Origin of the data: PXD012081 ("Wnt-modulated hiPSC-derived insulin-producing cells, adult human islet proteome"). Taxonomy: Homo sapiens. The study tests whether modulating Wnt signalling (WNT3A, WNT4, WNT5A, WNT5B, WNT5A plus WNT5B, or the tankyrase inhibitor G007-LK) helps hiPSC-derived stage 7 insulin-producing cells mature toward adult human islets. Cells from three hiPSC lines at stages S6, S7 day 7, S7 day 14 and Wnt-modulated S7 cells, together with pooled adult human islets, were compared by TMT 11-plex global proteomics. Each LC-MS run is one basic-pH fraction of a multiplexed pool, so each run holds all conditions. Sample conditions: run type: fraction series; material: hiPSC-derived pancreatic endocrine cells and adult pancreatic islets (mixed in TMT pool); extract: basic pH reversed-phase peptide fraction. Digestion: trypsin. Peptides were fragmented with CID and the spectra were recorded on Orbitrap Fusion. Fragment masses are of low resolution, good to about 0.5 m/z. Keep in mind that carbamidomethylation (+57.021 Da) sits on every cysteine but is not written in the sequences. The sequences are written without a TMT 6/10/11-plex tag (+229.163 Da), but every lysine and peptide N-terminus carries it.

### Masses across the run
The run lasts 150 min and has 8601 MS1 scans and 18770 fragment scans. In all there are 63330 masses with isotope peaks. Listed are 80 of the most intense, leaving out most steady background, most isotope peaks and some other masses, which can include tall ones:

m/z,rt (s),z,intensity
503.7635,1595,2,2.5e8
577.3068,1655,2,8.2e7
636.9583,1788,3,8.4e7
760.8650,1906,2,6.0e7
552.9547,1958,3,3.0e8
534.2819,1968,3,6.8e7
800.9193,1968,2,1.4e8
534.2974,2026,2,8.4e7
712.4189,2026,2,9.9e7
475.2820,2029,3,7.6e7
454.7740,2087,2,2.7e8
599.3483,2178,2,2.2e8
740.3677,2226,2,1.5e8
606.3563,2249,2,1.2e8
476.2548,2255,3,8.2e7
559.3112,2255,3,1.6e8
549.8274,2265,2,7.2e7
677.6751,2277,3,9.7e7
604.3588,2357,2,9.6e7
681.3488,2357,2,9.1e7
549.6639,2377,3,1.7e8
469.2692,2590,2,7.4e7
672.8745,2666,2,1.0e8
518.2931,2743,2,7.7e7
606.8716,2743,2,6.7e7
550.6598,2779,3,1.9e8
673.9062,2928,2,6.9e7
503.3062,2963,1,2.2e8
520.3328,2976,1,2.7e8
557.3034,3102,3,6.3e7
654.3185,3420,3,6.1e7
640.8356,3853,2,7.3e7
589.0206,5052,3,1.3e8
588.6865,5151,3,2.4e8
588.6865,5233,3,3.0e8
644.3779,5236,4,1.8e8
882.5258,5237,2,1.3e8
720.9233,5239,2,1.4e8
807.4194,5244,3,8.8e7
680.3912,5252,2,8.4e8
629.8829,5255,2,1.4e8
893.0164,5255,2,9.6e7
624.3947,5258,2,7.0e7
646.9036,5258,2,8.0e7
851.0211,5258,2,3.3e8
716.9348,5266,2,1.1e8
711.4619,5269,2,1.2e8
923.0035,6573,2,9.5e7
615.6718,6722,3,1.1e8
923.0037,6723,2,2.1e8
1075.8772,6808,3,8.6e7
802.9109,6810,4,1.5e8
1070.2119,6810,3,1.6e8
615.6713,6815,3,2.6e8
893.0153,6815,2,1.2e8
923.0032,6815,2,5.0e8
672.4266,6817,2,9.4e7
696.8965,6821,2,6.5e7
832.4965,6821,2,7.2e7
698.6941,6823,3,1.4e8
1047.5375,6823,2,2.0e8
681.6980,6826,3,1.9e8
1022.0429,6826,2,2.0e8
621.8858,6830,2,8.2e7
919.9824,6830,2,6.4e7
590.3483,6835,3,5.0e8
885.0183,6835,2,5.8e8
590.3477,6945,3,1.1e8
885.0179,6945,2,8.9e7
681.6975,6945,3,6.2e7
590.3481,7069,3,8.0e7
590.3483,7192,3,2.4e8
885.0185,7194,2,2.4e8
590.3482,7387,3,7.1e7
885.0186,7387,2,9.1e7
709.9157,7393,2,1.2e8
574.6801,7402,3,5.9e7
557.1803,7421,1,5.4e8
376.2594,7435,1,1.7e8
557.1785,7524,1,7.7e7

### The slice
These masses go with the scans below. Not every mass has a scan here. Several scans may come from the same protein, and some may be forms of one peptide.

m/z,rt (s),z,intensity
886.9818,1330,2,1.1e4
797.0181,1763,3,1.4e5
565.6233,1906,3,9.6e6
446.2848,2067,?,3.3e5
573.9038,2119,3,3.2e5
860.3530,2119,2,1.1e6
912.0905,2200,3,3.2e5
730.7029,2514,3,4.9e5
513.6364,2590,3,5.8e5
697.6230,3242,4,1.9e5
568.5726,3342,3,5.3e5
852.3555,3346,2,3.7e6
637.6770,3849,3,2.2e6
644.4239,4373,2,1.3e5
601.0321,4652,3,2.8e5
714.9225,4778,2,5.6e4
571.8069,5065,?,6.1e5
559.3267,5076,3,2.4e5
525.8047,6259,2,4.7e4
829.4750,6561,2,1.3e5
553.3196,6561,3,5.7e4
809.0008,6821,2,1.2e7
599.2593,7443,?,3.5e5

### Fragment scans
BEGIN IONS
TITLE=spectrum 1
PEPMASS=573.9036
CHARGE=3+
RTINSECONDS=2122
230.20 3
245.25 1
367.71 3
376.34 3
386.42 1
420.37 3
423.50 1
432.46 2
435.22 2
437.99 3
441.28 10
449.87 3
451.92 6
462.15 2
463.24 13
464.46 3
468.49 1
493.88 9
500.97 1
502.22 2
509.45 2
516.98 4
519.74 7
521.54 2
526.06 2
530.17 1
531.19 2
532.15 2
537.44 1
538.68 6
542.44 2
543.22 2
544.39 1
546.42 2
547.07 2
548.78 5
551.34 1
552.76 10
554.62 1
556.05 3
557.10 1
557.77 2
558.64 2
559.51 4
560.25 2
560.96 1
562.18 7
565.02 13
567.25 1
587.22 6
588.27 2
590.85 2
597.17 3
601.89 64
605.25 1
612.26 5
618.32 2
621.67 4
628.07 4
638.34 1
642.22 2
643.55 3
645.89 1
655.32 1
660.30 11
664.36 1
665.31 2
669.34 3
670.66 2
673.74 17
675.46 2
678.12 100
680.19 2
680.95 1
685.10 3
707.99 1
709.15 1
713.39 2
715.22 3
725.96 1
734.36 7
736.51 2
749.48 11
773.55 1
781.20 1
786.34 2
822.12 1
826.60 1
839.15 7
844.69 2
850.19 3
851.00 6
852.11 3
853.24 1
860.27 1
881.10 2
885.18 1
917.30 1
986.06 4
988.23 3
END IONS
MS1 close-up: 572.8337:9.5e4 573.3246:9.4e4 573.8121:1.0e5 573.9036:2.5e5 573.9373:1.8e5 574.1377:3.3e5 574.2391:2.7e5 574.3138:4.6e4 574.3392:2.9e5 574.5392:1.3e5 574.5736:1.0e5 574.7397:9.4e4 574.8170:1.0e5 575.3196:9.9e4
Peak annotations: y3 +MER at 435.22, y6 +CDE at 839.15, y7++ +M(ox) at 493.88, b4 at 587.22, b5 +F at 734.36, b6++ +M(ox) at 441.28, b4 13C at 588.27
First choice: GANDFM(ox)CDEMER - high, 90%
Protein: T-complex protein 1 subunit alpha (TCP1, P17987)

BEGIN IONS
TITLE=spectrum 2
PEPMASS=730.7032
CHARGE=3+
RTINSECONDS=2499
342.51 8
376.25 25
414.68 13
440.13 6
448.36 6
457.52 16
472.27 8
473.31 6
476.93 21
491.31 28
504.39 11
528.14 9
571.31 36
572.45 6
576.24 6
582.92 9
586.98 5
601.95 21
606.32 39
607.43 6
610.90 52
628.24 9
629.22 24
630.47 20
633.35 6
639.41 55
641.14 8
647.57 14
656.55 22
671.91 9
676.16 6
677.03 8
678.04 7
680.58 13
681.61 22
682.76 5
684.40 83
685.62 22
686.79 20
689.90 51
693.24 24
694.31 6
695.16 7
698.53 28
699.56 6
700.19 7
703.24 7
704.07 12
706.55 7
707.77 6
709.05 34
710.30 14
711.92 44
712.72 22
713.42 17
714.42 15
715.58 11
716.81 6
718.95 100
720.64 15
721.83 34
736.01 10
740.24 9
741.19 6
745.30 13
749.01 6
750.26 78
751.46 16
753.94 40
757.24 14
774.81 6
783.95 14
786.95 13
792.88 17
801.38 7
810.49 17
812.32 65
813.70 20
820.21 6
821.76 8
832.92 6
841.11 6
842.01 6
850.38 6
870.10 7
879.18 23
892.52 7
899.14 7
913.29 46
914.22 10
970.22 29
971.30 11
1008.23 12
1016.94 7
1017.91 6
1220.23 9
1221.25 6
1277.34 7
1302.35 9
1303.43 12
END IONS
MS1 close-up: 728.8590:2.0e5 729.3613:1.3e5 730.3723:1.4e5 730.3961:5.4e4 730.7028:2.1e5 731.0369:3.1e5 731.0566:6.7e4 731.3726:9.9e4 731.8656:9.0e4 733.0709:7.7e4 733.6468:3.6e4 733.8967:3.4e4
Peak annotations: y1 +K at 376.25, y2 +D at 491.31, y3 +D at 606.32, y4 +S at 693.24, y5 +G at 750.26, y6 +E at 879.18, y6++ at 440.13, y7 +E at 1008.23, y9++ +PD at 610.90, y10 +G at 1277.34, y10++ at 639.41, y11++ +T at 689.90, y12++ +Q at 753.94, y13++ +I at 810.49, b2 +NQ at 472.27, b3 +V at 571.31, b4 +I at 684.40, b5 +Q at 812.32, b6 +T at 913.29, b10++ at 656.55, b11++ +E at 720.64, b13++ +GS at 792.88, b14++ +D at 850.38, b9-H2O++ at 582.92, b11-H2O++ at 711.92, b13-H2O++ at 783.95, b3 13C at 572.45, y3 13C at 607.43, y4 13C at 694.31, b6 13C at 914.22
First choice: NQVIQTGPDEEGSDDK - very high, 99%
Protein: Importin-7 (IPO7, O95373)

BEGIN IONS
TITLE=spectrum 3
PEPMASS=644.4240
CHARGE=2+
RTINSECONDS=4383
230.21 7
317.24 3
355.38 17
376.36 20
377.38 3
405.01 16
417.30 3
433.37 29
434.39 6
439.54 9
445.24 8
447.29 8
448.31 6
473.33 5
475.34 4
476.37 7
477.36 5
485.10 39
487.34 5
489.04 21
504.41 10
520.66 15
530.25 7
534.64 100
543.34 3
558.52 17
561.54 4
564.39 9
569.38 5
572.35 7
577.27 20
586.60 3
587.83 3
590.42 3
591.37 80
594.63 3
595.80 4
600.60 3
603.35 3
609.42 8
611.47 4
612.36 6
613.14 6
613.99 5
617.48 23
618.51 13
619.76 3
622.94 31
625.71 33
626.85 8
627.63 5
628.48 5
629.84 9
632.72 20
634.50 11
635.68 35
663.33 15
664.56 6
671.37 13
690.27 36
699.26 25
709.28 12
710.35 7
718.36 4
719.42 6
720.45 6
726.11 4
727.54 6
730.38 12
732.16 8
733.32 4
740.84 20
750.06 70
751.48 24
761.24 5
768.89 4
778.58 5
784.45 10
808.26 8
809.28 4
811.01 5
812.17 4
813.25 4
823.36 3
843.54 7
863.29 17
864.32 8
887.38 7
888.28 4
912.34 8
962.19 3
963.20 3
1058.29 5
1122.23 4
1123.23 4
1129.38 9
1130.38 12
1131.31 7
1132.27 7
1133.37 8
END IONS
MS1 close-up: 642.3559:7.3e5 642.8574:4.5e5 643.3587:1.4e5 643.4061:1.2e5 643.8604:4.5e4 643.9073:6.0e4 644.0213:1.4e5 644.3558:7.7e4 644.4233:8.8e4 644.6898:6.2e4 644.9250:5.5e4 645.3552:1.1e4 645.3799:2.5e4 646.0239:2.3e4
Peak annotations: y1 +K at 376.36, y2 +Q at 504.41, y3 +L at 617.48, y4 +I at 730.38, b1 +S at 317.24, b2 +Q at 445.24, b3 +L at 558.52, b4 +I at 671.37, b5 +L at 784.45, y2-NH3 at 487.34, a2 at 417.30, parent-H2O++ at 635.68, y1 13C at 377.38
First choice: SQLILQK - low, 45% or SQLLLQK - low, 45%
Protein: Tetratricopeptide repeat protein 21B (TTC21B, Q7Z4L5) (or a close relative)

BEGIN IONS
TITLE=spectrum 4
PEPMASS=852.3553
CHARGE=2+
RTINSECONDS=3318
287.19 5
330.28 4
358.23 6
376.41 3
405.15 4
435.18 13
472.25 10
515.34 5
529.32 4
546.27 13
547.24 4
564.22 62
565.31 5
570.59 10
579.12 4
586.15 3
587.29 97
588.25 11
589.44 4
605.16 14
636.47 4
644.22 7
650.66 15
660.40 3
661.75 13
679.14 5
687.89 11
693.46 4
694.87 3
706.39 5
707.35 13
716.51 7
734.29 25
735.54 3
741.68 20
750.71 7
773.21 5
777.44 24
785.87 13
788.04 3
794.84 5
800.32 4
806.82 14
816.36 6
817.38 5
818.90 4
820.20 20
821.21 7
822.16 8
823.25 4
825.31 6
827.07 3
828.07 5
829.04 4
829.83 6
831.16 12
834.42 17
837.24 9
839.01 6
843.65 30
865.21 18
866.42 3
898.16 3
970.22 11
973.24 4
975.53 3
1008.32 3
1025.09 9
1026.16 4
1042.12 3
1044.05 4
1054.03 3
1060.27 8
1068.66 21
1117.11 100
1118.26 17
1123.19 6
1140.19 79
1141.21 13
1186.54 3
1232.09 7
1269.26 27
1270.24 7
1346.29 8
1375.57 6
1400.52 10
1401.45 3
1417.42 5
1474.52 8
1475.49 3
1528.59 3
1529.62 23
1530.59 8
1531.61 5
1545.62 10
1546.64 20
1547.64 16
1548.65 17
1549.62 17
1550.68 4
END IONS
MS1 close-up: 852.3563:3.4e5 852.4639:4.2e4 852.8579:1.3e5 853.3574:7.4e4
Compared with scan 1, this peptide measures about 15.99 Da lighter. Shared peaks include scan 1's b4, b5 and y3.
Peak annotations: y3 +MER at 435.18, y4 +E at 564.22, y5 +D at 679.14, y7 +MC at 970.22, y8 +F at 1117.11, y10 +ND at 1346.29, y11 +A at 1417.42, b2 +GA at 358.23, b3 +N at 472.25, b4 +D at 587.29, b5 +F at 734.29, b6 +M at 865.21, b7 +C at 1025.09, b8 +D at 1140.19, b9 +E at 1269.26, b10 +M at 1400.52, b11 +E at 1529.62, y6-NH3 at 822.16, b7-NH3 at 1008.32, a5 at 706.39, parent-H2O++ at 843.65, y4 13C at 565.31, b4 13C at 588.25, y6-NH3 13C at 823.25, b7 13C at 1026.16, y8 13C at 1118.26, b8 13C at 1141.21, b9 13C at 1270.24, b10 13C at 1401.45, b11 13C at 1530.59
First choice: GANDFMCDEMER - very high, 99%
Protein: T-complex protein 1 subunit alpha (TCP1, P17987)

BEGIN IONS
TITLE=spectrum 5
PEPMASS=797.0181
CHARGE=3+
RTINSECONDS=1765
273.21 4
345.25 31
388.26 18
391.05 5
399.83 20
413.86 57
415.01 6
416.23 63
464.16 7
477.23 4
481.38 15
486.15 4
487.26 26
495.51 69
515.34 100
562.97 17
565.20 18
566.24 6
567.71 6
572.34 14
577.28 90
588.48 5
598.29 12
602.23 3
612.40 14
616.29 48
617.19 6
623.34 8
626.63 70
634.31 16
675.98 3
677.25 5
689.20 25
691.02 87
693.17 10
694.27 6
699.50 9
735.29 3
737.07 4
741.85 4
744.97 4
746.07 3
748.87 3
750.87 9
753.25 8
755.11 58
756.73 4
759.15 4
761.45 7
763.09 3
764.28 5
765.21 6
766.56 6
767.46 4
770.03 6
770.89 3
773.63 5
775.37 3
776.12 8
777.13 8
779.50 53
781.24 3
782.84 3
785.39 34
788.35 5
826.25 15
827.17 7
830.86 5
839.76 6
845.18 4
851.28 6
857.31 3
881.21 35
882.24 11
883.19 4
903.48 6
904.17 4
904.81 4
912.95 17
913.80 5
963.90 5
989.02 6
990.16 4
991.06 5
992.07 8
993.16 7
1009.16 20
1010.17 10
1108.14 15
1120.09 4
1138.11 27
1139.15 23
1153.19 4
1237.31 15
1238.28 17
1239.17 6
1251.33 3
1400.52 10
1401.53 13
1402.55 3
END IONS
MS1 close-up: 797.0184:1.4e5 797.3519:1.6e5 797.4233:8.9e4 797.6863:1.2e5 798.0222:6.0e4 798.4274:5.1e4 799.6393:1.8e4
Peak annotations: y3 +CER at 464.16, y4 +T at 565.20, y5 +Q at 693.17, y7 +ST at 881.21, y8 +Q at 1009.16, y9 +E at 1138.11, y10 +V at 1237.31, y11 +Y at 1400.52, b2 +SC at 477.23, b4 +PD at 689.20, b4++ at 345.25, b5 +H at 826.25, b5++ at 413.86, b6++ +Y at 495.51, b8 +YV at 1251.33, b8++ at 626.63, b9++ +E at 691.02, b10++ +Q at 755.11, b13++ +STQ at 912.95, b16++ +TCE at 1108.14, y6-NH3 at 777.13, y4 13C at 566.24, b5 13C at 827.17, y7 13C at 882.24, y8 13C at 1010.17, y9 13C at 1139.15
First choice: SCPDHYYVEQSTQTCER - very high, 99%
Protein: Proprotein convertase subtilisin/kexin type 5 (PCSK5, Q92824)

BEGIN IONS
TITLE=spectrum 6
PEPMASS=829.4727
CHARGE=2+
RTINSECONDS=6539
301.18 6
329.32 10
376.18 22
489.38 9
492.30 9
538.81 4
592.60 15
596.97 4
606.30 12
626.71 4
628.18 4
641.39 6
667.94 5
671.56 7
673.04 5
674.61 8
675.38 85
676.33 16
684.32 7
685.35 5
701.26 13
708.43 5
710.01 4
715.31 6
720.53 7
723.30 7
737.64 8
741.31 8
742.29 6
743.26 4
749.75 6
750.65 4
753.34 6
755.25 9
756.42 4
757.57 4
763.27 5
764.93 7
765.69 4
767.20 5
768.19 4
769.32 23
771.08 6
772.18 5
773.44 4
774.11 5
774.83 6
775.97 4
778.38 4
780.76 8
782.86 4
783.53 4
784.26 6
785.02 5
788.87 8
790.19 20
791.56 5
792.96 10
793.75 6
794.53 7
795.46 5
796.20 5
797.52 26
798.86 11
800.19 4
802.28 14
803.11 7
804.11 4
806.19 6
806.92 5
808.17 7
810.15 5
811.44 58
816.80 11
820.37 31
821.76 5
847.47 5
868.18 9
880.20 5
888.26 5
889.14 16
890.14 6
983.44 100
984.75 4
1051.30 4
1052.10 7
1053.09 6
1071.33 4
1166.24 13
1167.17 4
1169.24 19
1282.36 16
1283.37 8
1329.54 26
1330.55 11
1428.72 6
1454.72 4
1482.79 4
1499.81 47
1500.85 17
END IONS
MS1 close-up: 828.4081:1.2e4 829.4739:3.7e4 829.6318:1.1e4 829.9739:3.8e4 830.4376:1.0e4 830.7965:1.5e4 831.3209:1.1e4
Peak annotations: y1 +K at 376.18, y2 +I at 489.38, y3 +W at 675.38, y4 +D at 790.19, y5 +V at 889.14, y7 +NY at 1166.24, y8 +Y at 1329.54, b1 +V at 329.32, b2 +Y at 492.30, b3 +N at 606.30, b4 +Y at 769.32, b5 +V at 868.18, b6 +D at 983.44, b7 +W at 1169.24, b8 +I at 1282.36, a1 at 301.18, parent-H2O++ at 820.37, y3 13C at 676.33, y5 13C at 890.14, y7 13C at 1167.17, b8 13C at 1283.37, y8 13C at 1330.55
First choice: VYNYVDWIK - very high, 99%
Protein: Trypsin-2 (PRSS2, P07478) (or a close relative)

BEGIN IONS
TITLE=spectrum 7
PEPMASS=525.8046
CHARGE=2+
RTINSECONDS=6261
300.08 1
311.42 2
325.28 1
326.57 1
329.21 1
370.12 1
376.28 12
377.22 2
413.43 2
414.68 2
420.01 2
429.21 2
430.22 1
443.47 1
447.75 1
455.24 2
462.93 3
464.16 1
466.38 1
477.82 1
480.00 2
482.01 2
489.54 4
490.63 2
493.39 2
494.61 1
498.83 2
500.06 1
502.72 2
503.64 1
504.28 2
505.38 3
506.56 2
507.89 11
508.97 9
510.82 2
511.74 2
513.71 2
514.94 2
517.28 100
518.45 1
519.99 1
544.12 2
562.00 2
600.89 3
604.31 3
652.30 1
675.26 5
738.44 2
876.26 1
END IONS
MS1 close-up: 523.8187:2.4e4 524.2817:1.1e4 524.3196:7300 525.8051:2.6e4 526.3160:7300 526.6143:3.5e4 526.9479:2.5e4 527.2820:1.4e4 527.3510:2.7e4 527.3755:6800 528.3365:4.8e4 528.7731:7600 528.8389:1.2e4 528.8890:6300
Peak annotations: -
First choice: unassigned

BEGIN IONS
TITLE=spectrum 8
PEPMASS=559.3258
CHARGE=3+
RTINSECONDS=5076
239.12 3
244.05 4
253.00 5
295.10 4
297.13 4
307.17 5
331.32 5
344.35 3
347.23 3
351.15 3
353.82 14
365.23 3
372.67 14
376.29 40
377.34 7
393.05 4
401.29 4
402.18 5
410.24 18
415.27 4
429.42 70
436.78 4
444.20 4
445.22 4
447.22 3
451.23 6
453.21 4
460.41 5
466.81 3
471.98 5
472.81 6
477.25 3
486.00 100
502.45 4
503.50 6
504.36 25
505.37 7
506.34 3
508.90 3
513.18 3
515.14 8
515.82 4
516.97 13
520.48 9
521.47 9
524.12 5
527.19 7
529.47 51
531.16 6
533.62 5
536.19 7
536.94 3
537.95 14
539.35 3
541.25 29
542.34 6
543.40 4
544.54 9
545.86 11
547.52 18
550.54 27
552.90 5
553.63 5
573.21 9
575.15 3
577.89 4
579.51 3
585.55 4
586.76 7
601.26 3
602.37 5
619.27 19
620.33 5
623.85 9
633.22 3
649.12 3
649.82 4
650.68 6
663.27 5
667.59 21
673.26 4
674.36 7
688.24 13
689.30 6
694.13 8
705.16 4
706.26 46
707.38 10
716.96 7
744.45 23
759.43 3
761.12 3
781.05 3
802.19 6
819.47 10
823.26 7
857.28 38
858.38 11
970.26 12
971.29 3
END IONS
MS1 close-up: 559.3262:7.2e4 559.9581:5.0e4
Peak annotations: y1 +K at 376.29, y2 +Q at 504.36, y3 +D at 619.27, y4 +S at 706.26, y4++ at 353.82, y5 +I at 819.47, y5++ at 410.24, b4 at 673.26, b5 +A at 744.45, b5++ at 372.67, b6 +L at 857.28, b6++ at 429.42, b7++ +I at 486.00, b8++ +S at 529.47, b3-H2O at 541.25, b8-H2O++ at 520.48, y1 13C at 377.34, y2 13C at 505.37, b3-H2O 13C at 542.34, y3 13C at 620.33, y4 13C at 707.38, b6 13C at 858.38
First choice: ETVNALISDQK - very high, 99%
Protein: Lysine-specific demethylase 3B (KDM3B, Q7LBC6)

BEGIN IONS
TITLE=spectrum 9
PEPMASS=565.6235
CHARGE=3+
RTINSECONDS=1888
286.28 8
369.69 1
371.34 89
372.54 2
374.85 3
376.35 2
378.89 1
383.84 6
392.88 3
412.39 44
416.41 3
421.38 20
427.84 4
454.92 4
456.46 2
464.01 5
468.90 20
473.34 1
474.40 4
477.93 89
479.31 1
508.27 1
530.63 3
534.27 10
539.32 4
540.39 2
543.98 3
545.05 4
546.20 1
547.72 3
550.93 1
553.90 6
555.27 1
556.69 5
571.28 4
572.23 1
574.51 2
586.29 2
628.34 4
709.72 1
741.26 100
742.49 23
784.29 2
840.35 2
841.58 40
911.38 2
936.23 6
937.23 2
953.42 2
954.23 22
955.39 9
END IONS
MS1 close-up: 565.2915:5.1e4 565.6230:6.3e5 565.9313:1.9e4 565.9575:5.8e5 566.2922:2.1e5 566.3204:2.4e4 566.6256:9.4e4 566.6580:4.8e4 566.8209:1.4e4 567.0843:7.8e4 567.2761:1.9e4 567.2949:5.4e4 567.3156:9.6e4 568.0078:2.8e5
Peak annotations: y4 at 474.40, y5 +P at 571.28, y6 +G at 628.34, y7 +P(ox) at 741.26, y7++ at 371.34, y8++ +L at 427.84, b2 +GE at 416.41, b4 +P(ox)G at 586.29, b6 +PT at 784.29, b7 +G at 841.58, b7++ at 421.38, b8 +L at 954.23, b8++ at 477.93, b9++ +P(ox) at 534.27, b7-H2O++ at 412.39, b8-H2O++ at 468.90, b10-H2O++ at 553.90, y5 13C at 572.23, b8 13C at 955.39
First choice: GEP(ox)GPTGLP(ox)GPP(ox)GER - moderate, 75%
Protein: Collagen alpha-1(I) chain (COL1A1, P02452), if the peptide is right

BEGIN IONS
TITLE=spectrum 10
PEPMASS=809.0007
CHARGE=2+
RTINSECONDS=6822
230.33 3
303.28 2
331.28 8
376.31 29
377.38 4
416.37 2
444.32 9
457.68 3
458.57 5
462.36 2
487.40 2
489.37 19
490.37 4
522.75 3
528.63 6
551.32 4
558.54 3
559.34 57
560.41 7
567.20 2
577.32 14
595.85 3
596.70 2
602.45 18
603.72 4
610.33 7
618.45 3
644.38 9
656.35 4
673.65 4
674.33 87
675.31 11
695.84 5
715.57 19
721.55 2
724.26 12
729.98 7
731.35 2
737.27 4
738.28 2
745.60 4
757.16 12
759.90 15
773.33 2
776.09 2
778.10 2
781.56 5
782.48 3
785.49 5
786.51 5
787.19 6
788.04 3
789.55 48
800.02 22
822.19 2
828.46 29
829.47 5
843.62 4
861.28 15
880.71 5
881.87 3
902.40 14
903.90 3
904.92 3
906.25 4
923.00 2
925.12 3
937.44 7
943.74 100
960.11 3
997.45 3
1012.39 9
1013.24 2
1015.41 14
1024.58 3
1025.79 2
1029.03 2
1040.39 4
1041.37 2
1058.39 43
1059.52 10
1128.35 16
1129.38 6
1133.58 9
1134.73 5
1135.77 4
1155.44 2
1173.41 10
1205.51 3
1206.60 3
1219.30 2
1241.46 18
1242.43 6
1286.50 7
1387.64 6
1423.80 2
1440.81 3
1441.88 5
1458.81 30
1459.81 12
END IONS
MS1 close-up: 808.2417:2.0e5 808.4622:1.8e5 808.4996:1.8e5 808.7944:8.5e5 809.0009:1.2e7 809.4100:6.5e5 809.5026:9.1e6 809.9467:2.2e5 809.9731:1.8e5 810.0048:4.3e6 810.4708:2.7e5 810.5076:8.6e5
Peak annotations: y1 +K at 376.31, y2 +I at 489.37, y3 +L at 602.45, y4 +L at 715.57, y5 +I at 828.46, y6 +D at 943.74, y7 +N(deam) at 1058.39, y8 +D at 1173.41, y9++ +L at 644.38, b1 +T at 331.28, b2 +L at 444.32, b3 +D at 559.34, b4 +N(deam) at 674.33, b5 +D at 789.55, b6 +I at 902.40, b7 +L at 1015.41, b9 +LI at 1241.46, b4-H2O at 656.35, b7-H2O at 997.45, a1 at 303.28, a2 at 416.37, parent-H2O++ at 800.02, y1 13C at 377.38, y2 13C at 490.37, b3 13C at 560.41, b4 13C at 675.31, y5 13C at 829.47, y7 13C at 1059.52, b9 13C at 1242.43
First choice: TLDN(deam)DILLIK - very high, 99%
Protein: Trypsin-2 (PRSS2, P07478)

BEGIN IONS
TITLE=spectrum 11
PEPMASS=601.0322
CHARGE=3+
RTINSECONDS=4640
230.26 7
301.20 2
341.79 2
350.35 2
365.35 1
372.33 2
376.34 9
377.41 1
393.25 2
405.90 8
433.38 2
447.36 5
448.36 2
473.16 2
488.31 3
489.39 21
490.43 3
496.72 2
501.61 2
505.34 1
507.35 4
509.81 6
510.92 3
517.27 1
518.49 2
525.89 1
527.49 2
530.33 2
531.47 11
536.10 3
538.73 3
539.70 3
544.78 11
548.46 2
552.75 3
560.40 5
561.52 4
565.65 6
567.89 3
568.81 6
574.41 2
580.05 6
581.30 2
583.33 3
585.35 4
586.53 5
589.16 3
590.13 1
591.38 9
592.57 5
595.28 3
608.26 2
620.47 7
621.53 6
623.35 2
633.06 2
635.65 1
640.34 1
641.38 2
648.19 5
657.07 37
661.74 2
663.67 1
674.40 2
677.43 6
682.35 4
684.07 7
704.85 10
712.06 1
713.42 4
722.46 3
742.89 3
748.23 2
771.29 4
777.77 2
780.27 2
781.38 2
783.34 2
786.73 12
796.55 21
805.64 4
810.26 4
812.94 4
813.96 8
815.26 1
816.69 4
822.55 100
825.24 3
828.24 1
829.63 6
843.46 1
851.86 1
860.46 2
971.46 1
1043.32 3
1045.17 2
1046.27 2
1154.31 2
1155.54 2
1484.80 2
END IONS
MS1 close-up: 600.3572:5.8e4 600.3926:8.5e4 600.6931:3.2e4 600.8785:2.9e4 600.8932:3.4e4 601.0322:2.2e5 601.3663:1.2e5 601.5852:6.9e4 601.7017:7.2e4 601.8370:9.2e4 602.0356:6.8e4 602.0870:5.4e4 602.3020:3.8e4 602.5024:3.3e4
Peak annotations: y1 +K at 376.34, y2 +I at 489.39, y5++ +GKD at 509.81, y6++ +Y at 591.38, b1 +Y at 393.25, b2 +N at 507.35, b3 +L at 620.47, b7++ at 657.07, b8++ +I at 713.42, b5-H2O at 822.55, y1 13C at 377.41, y2 13C at 490.43
First choice: YNLYGKDIK - high, 95%
Protein: Glutathione S-transferase A1 (GSTA1, P08263) (or a close relative)

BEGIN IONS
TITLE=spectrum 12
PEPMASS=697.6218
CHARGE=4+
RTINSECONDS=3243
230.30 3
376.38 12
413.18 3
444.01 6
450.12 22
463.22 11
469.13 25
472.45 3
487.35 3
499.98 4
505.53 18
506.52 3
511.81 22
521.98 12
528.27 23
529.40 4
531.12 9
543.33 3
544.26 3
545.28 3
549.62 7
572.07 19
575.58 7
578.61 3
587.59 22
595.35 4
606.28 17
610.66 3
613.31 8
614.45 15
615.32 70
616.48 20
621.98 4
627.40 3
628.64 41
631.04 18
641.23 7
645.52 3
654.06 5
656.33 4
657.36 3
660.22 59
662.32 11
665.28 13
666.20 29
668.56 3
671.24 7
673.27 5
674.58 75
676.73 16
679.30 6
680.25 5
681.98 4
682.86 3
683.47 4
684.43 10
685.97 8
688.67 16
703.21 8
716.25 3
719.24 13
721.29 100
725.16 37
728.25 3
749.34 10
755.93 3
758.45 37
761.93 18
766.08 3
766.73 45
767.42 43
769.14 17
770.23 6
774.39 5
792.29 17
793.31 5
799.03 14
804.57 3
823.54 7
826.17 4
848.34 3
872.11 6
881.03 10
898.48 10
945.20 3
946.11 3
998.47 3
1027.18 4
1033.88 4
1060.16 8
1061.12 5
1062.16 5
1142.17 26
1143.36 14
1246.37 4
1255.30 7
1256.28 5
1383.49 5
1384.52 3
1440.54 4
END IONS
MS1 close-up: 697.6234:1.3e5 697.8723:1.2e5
Peak annotations: y1 +K at 376.38, y3 +TE at 606.28, y4 +D at 721.29, y5 +A at 792.29, y8++ +PTK at 674.58, y10++ +QG at 766.73, y10+++ at 511.81, y11++ +I at 823.54, y12++ +D at 881.03, y12+++ at 587.59, y16+++ at 725.16, b4 at 544.26, b5 +A at 615.32, b8 +PGE at 898.48, b10++ +ED at 572.07, b11++ +I at 628.64, b12 +Q at 1383.49, b13 +G at 1440.54, b16++ +PTK at 998.47, y5-H2O at 774.39, b3-H2O at 469.13, b7 or b14++ at 769.14, b19++ or y18-H2O++ at 1142.17, b5 13C at 616.48, y5 13C at 793.31, b12 13C at 1384.52
First choice: GEAGAPGEEDIQGPTKADTEK - very high, 99%
Protein: Secretogranin-1 (CHGB, P05060)

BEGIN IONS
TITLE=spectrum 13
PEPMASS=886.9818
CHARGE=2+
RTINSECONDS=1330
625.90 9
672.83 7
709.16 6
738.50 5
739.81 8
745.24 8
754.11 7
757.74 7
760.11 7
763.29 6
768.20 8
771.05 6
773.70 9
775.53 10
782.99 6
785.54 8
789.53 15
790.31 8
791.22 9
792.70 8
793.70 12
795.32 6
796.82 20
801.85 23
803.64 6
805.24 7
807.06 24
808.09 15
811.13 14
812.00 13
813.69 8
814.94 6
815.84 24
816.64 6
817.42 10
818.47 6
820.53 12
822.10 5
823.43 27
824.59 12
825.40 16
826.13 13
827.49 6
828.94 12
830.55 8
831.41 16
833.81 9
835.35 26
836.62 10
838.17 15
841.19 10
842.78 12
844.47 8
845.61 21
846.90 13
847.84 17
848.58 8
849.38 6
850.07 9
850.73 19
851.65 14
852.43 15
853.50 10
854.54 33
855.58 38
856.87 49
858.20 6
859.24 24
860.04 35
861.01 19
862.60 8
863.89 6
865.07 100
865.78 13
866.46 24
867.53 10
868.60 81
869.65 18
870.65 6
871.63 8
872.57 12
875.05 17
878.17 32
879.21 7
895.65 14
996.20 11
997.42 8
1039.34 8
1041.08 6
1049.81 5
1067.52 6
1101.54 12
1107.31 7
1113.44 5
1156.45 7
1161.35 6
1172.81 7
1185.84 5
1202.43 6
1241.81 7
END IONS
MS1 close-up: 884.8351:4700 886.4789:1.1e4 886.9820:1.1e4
Peak annotations: -
First choice: no reliable match

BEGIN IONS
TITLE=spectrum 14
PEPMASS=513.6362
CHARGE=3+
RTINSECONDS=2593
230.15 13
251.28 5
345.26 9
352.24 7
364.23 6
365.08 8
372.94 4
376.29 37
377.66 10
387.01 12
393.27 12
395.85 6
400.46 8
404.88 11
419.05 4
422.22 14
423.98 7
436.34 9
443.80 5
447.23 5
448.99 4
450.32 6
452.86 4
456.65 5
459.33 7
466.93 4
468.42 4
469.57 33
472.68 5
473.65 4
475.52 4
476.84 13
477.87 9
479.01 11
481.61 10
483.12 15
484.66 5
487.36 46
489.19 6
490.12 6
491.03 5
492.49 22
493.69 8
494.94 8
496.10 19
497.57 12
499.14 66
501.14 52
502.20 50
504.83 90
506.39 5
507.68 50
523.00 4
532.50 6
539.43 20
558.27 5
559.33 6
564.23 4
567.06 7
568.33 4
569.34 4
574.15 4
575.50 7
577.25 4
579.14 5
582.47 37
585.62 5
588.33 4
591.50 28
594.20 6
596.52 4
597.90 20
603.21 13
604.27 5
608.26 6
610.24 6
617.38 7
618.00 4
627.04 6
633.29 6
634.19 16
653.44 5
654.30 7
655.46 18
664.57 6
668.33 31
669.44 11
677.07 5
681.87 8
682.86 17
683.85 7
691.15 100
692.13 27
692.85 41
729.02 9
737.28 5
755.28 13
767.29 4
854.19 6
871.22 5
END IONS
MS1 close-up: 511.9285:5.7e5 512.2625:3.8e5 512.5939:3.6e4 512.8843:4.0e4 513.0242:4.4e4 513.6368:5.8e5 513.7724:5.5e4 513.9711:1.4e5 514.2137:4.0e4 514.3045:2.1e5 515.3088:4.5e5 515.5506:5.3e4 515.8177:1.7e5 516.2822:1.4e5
Peak annotations: y1 +K at 376.29, y3 +YE at 668.33, y4 +V at 767.29, y8++ at 597.90, b1 +D at 345.26, b2 +R at 501.14, b5++ +LGT at 387.01, b6++ +V at 436.34, b8++ +YE at 582.47, b2-H2O at 483.12, b5-H2O++ at 377.66, parent-H2O+++ at 507.68, y3 13C at 669.44
First choice: DRLGTVYEK - high, 95%
Protein: Heat shock 70 kDa protein 4L (HSPA4L, O95757)

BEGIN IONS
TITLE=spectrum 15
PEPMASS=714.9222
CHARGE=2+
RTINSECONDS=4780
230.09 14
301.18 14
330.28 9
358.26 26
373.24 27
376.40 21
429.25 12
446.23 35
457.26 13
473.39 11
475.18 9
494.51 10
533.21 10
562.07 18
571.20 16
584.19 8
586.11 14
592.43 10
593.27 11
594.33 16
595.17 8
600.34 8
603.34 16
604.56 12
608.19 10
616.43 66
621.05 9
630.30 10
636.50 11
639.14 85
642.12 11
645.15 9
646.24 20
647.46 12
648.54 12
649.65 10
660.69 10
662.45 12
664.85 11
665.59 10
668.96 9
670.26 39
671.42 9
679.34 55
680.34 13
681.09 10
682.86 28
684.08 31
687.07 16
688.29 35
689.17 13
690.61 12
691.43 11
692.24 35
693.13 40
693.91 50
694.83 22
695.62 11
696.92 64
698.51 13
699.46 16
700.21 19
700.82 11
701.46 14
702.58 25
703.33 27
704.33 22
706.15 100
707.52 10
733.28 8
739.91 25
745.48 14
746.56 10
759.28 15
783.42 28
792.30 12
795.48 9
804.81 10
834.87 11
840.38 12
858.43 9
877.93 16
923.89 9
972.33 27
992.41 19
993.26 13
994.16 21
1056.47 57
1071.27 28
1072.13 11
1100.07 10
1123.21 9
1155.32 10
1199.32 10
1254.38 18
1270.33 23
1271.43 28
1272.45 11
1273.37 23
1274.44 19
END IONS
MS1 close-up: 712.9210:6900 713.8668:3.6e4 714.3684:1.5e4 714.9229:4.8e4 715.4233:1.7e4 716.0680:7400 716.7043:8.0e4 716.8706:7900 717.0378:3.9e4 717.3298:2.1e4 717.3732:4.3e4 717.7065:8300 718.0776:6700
Peak annotations: y3 +VVR at 373.24, y6 +GTD at 646.24, y7 +L at 759.28, y8 +V at 858.43, y9 +N at 972.33, b1 +Q at 358.26, b2 +V at 457.26, b3 +N at 571.20, b4 +V at 670.26, b5 +L at 783.42, b6 +G at 840.38, b8 +TD at 1056.47, a2 at 429.25, parent-H2O++ at 706.15, b4 13C at 671.42
First choice: QVNVLGTDVVR - very high, 99%
Protein: Synaptotagmin-like protein 5 (SYTL5, Q8TDW5)

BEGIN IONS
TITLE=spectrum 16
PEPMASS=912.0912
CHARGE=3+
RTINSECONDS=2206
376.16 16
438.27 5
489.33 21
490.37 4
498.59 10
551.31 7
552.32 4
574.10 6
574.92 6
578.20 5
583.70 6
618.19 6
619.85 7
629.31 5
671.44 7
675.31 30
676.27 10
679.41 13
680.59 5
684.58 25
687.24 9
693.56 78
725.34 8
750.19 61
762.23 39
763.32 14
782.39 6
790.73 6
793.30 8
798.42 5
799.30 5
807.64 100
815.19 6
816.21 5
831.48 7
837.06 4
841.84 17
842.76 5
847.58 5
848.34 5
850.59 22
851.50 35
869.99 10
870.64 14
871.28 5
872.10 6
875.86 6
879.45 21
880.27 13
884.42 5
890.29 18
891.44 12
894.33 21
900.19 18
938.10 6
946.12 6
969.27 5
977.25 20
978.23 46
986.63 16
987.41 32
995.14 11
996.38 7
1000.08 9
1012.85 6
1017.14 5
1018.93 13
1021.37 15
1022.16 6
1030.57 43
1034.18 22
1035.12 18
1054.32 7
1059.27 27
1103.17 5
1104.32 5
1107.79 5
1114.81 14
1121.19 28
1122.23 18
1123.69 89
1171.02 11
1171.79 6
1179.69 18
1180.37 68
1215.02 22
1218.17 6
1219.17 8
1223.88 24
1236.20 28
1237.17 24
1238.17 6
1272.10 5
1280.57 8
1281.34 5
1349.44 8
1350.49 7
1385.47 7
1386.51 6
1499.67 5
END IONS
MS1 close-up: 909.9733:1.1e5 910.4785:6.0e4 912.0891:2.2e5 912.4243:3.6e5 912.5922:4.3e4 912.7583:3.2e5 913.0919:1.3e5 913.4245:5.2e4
Peak annotations: y3 +SNR at 376.16, y5 +EL at 618.19, y7 +SG at 762.23, y8 +Q at 890.29, y9 +S at 977.25, y10 +G at 1034.18, y11 +S at 1121.19, y12 +D at 1236.20, y13 +L at 1349.44, b2 +HA at 438.27, b3 +L at 551.31, b4 +Q at 679.41, b5 +N at 793.30, b7 +SD at 995.14, b8++ +C at 578.20, b10 +TE at 1385.47, b10++ at 693.56, b11++ +L at 750.19, b12++ +D at 807.64, b13++ +S at 850.59, b14++ +G at 879.45, b16++ +SQ at 987.41, b17++ +S at 1030.57, b18++ +G at 1059.27, b19++ +E at 1123.69, b20++ +L at 1180.37, b21++ +S at 1223.88, b22++ +N at 1280.57, b13-H2O++ at 841.84, b17-H2O++ at 1021.37, b20-H2O++ at 1171.02, y13++ or y6 at 675.31, b4 13C at 680.59, y7 13C at 763.32, y8 13C at 891.44, y10 13C at 1035.12, y11 13C at 1122.23, y12 13C at 1237.17, y13 13C at 1350.49, b10 13C at 1386.51
First choice: HALQNSDCTELDSGSQSGELSNR - very high, 99%
Protein: Isoform 2 of Caspase recruitment domain-containing protein 19 (CARD19, Q96LW7-2)

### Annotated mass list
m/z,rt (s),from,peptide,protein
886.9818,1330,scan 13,unknown,-
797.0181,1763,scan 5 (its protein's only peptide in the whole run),SCPDHYYVEQSTQTCER,PCSK5 (rests on one peptide)
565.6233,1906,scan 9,GEP(ox)GPTGLP(ox)GPP(ox)GER (uncertain),"COL1A1, if the peptide is right"
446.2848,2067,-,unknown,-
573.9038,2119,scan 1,GANDFM(ox)CDEMER,TCP1
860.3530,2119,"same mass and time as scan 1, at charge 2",GANDFM(ox)CDEMER,TCP1
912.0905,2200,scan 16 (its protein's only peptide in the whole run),HALQNSDCTELDSGSQSGELSNR,CARD19 (rests on one peptide)
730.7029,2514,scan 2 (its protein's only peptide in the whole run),NQVIQTGPDEEGSDDK,IPO7 (rests on one peptide)
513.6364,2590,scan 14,DRLGTVYEK,HSPA4L
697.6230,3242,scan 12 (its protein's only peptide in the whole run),GEAGAPGEEDIQGPTKADTEK,CHGB (rests on one peptide)
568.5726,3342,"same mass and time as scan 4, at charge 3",GANDFMCDEMER,TCP1
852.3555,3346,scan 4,GANDFMCDEMER,TCP1
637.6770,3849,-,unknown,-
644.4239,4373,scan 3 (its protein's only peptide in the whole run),SQLILQK (I or L uncertain),TTC21B (or a close relative) (rests on one peptide)
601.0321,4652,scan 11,YNLYGKDIK,GSTA1 (or a close relative)
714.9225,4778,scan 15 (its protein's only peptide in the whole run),QVNVLGTDVVR,SYTL5 (rests on one peptide)
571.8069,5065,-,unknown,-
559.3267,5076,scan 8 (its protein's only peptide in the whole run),ETVNALISDQK,KDM3B (rests on one peptide)
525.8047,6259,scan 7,unknown,-
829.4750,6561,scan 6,VYNYVDWIK,PRSS2 (or a close relative)
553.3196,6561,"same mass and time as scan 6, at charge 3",VYNYVDWIK,PRSS2 (or a close relative)
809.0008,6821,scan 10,TLDN(deam)DILLIK,PRSS2
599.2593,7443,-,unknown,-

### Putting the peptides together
- Scans 6 and 10: 2 peptides of Trypsin-2 (PRSS2, P07478). These scans cover residues 103-112 and 232-240 of its 247 residues. 1 of the peptides could also come from a close relative.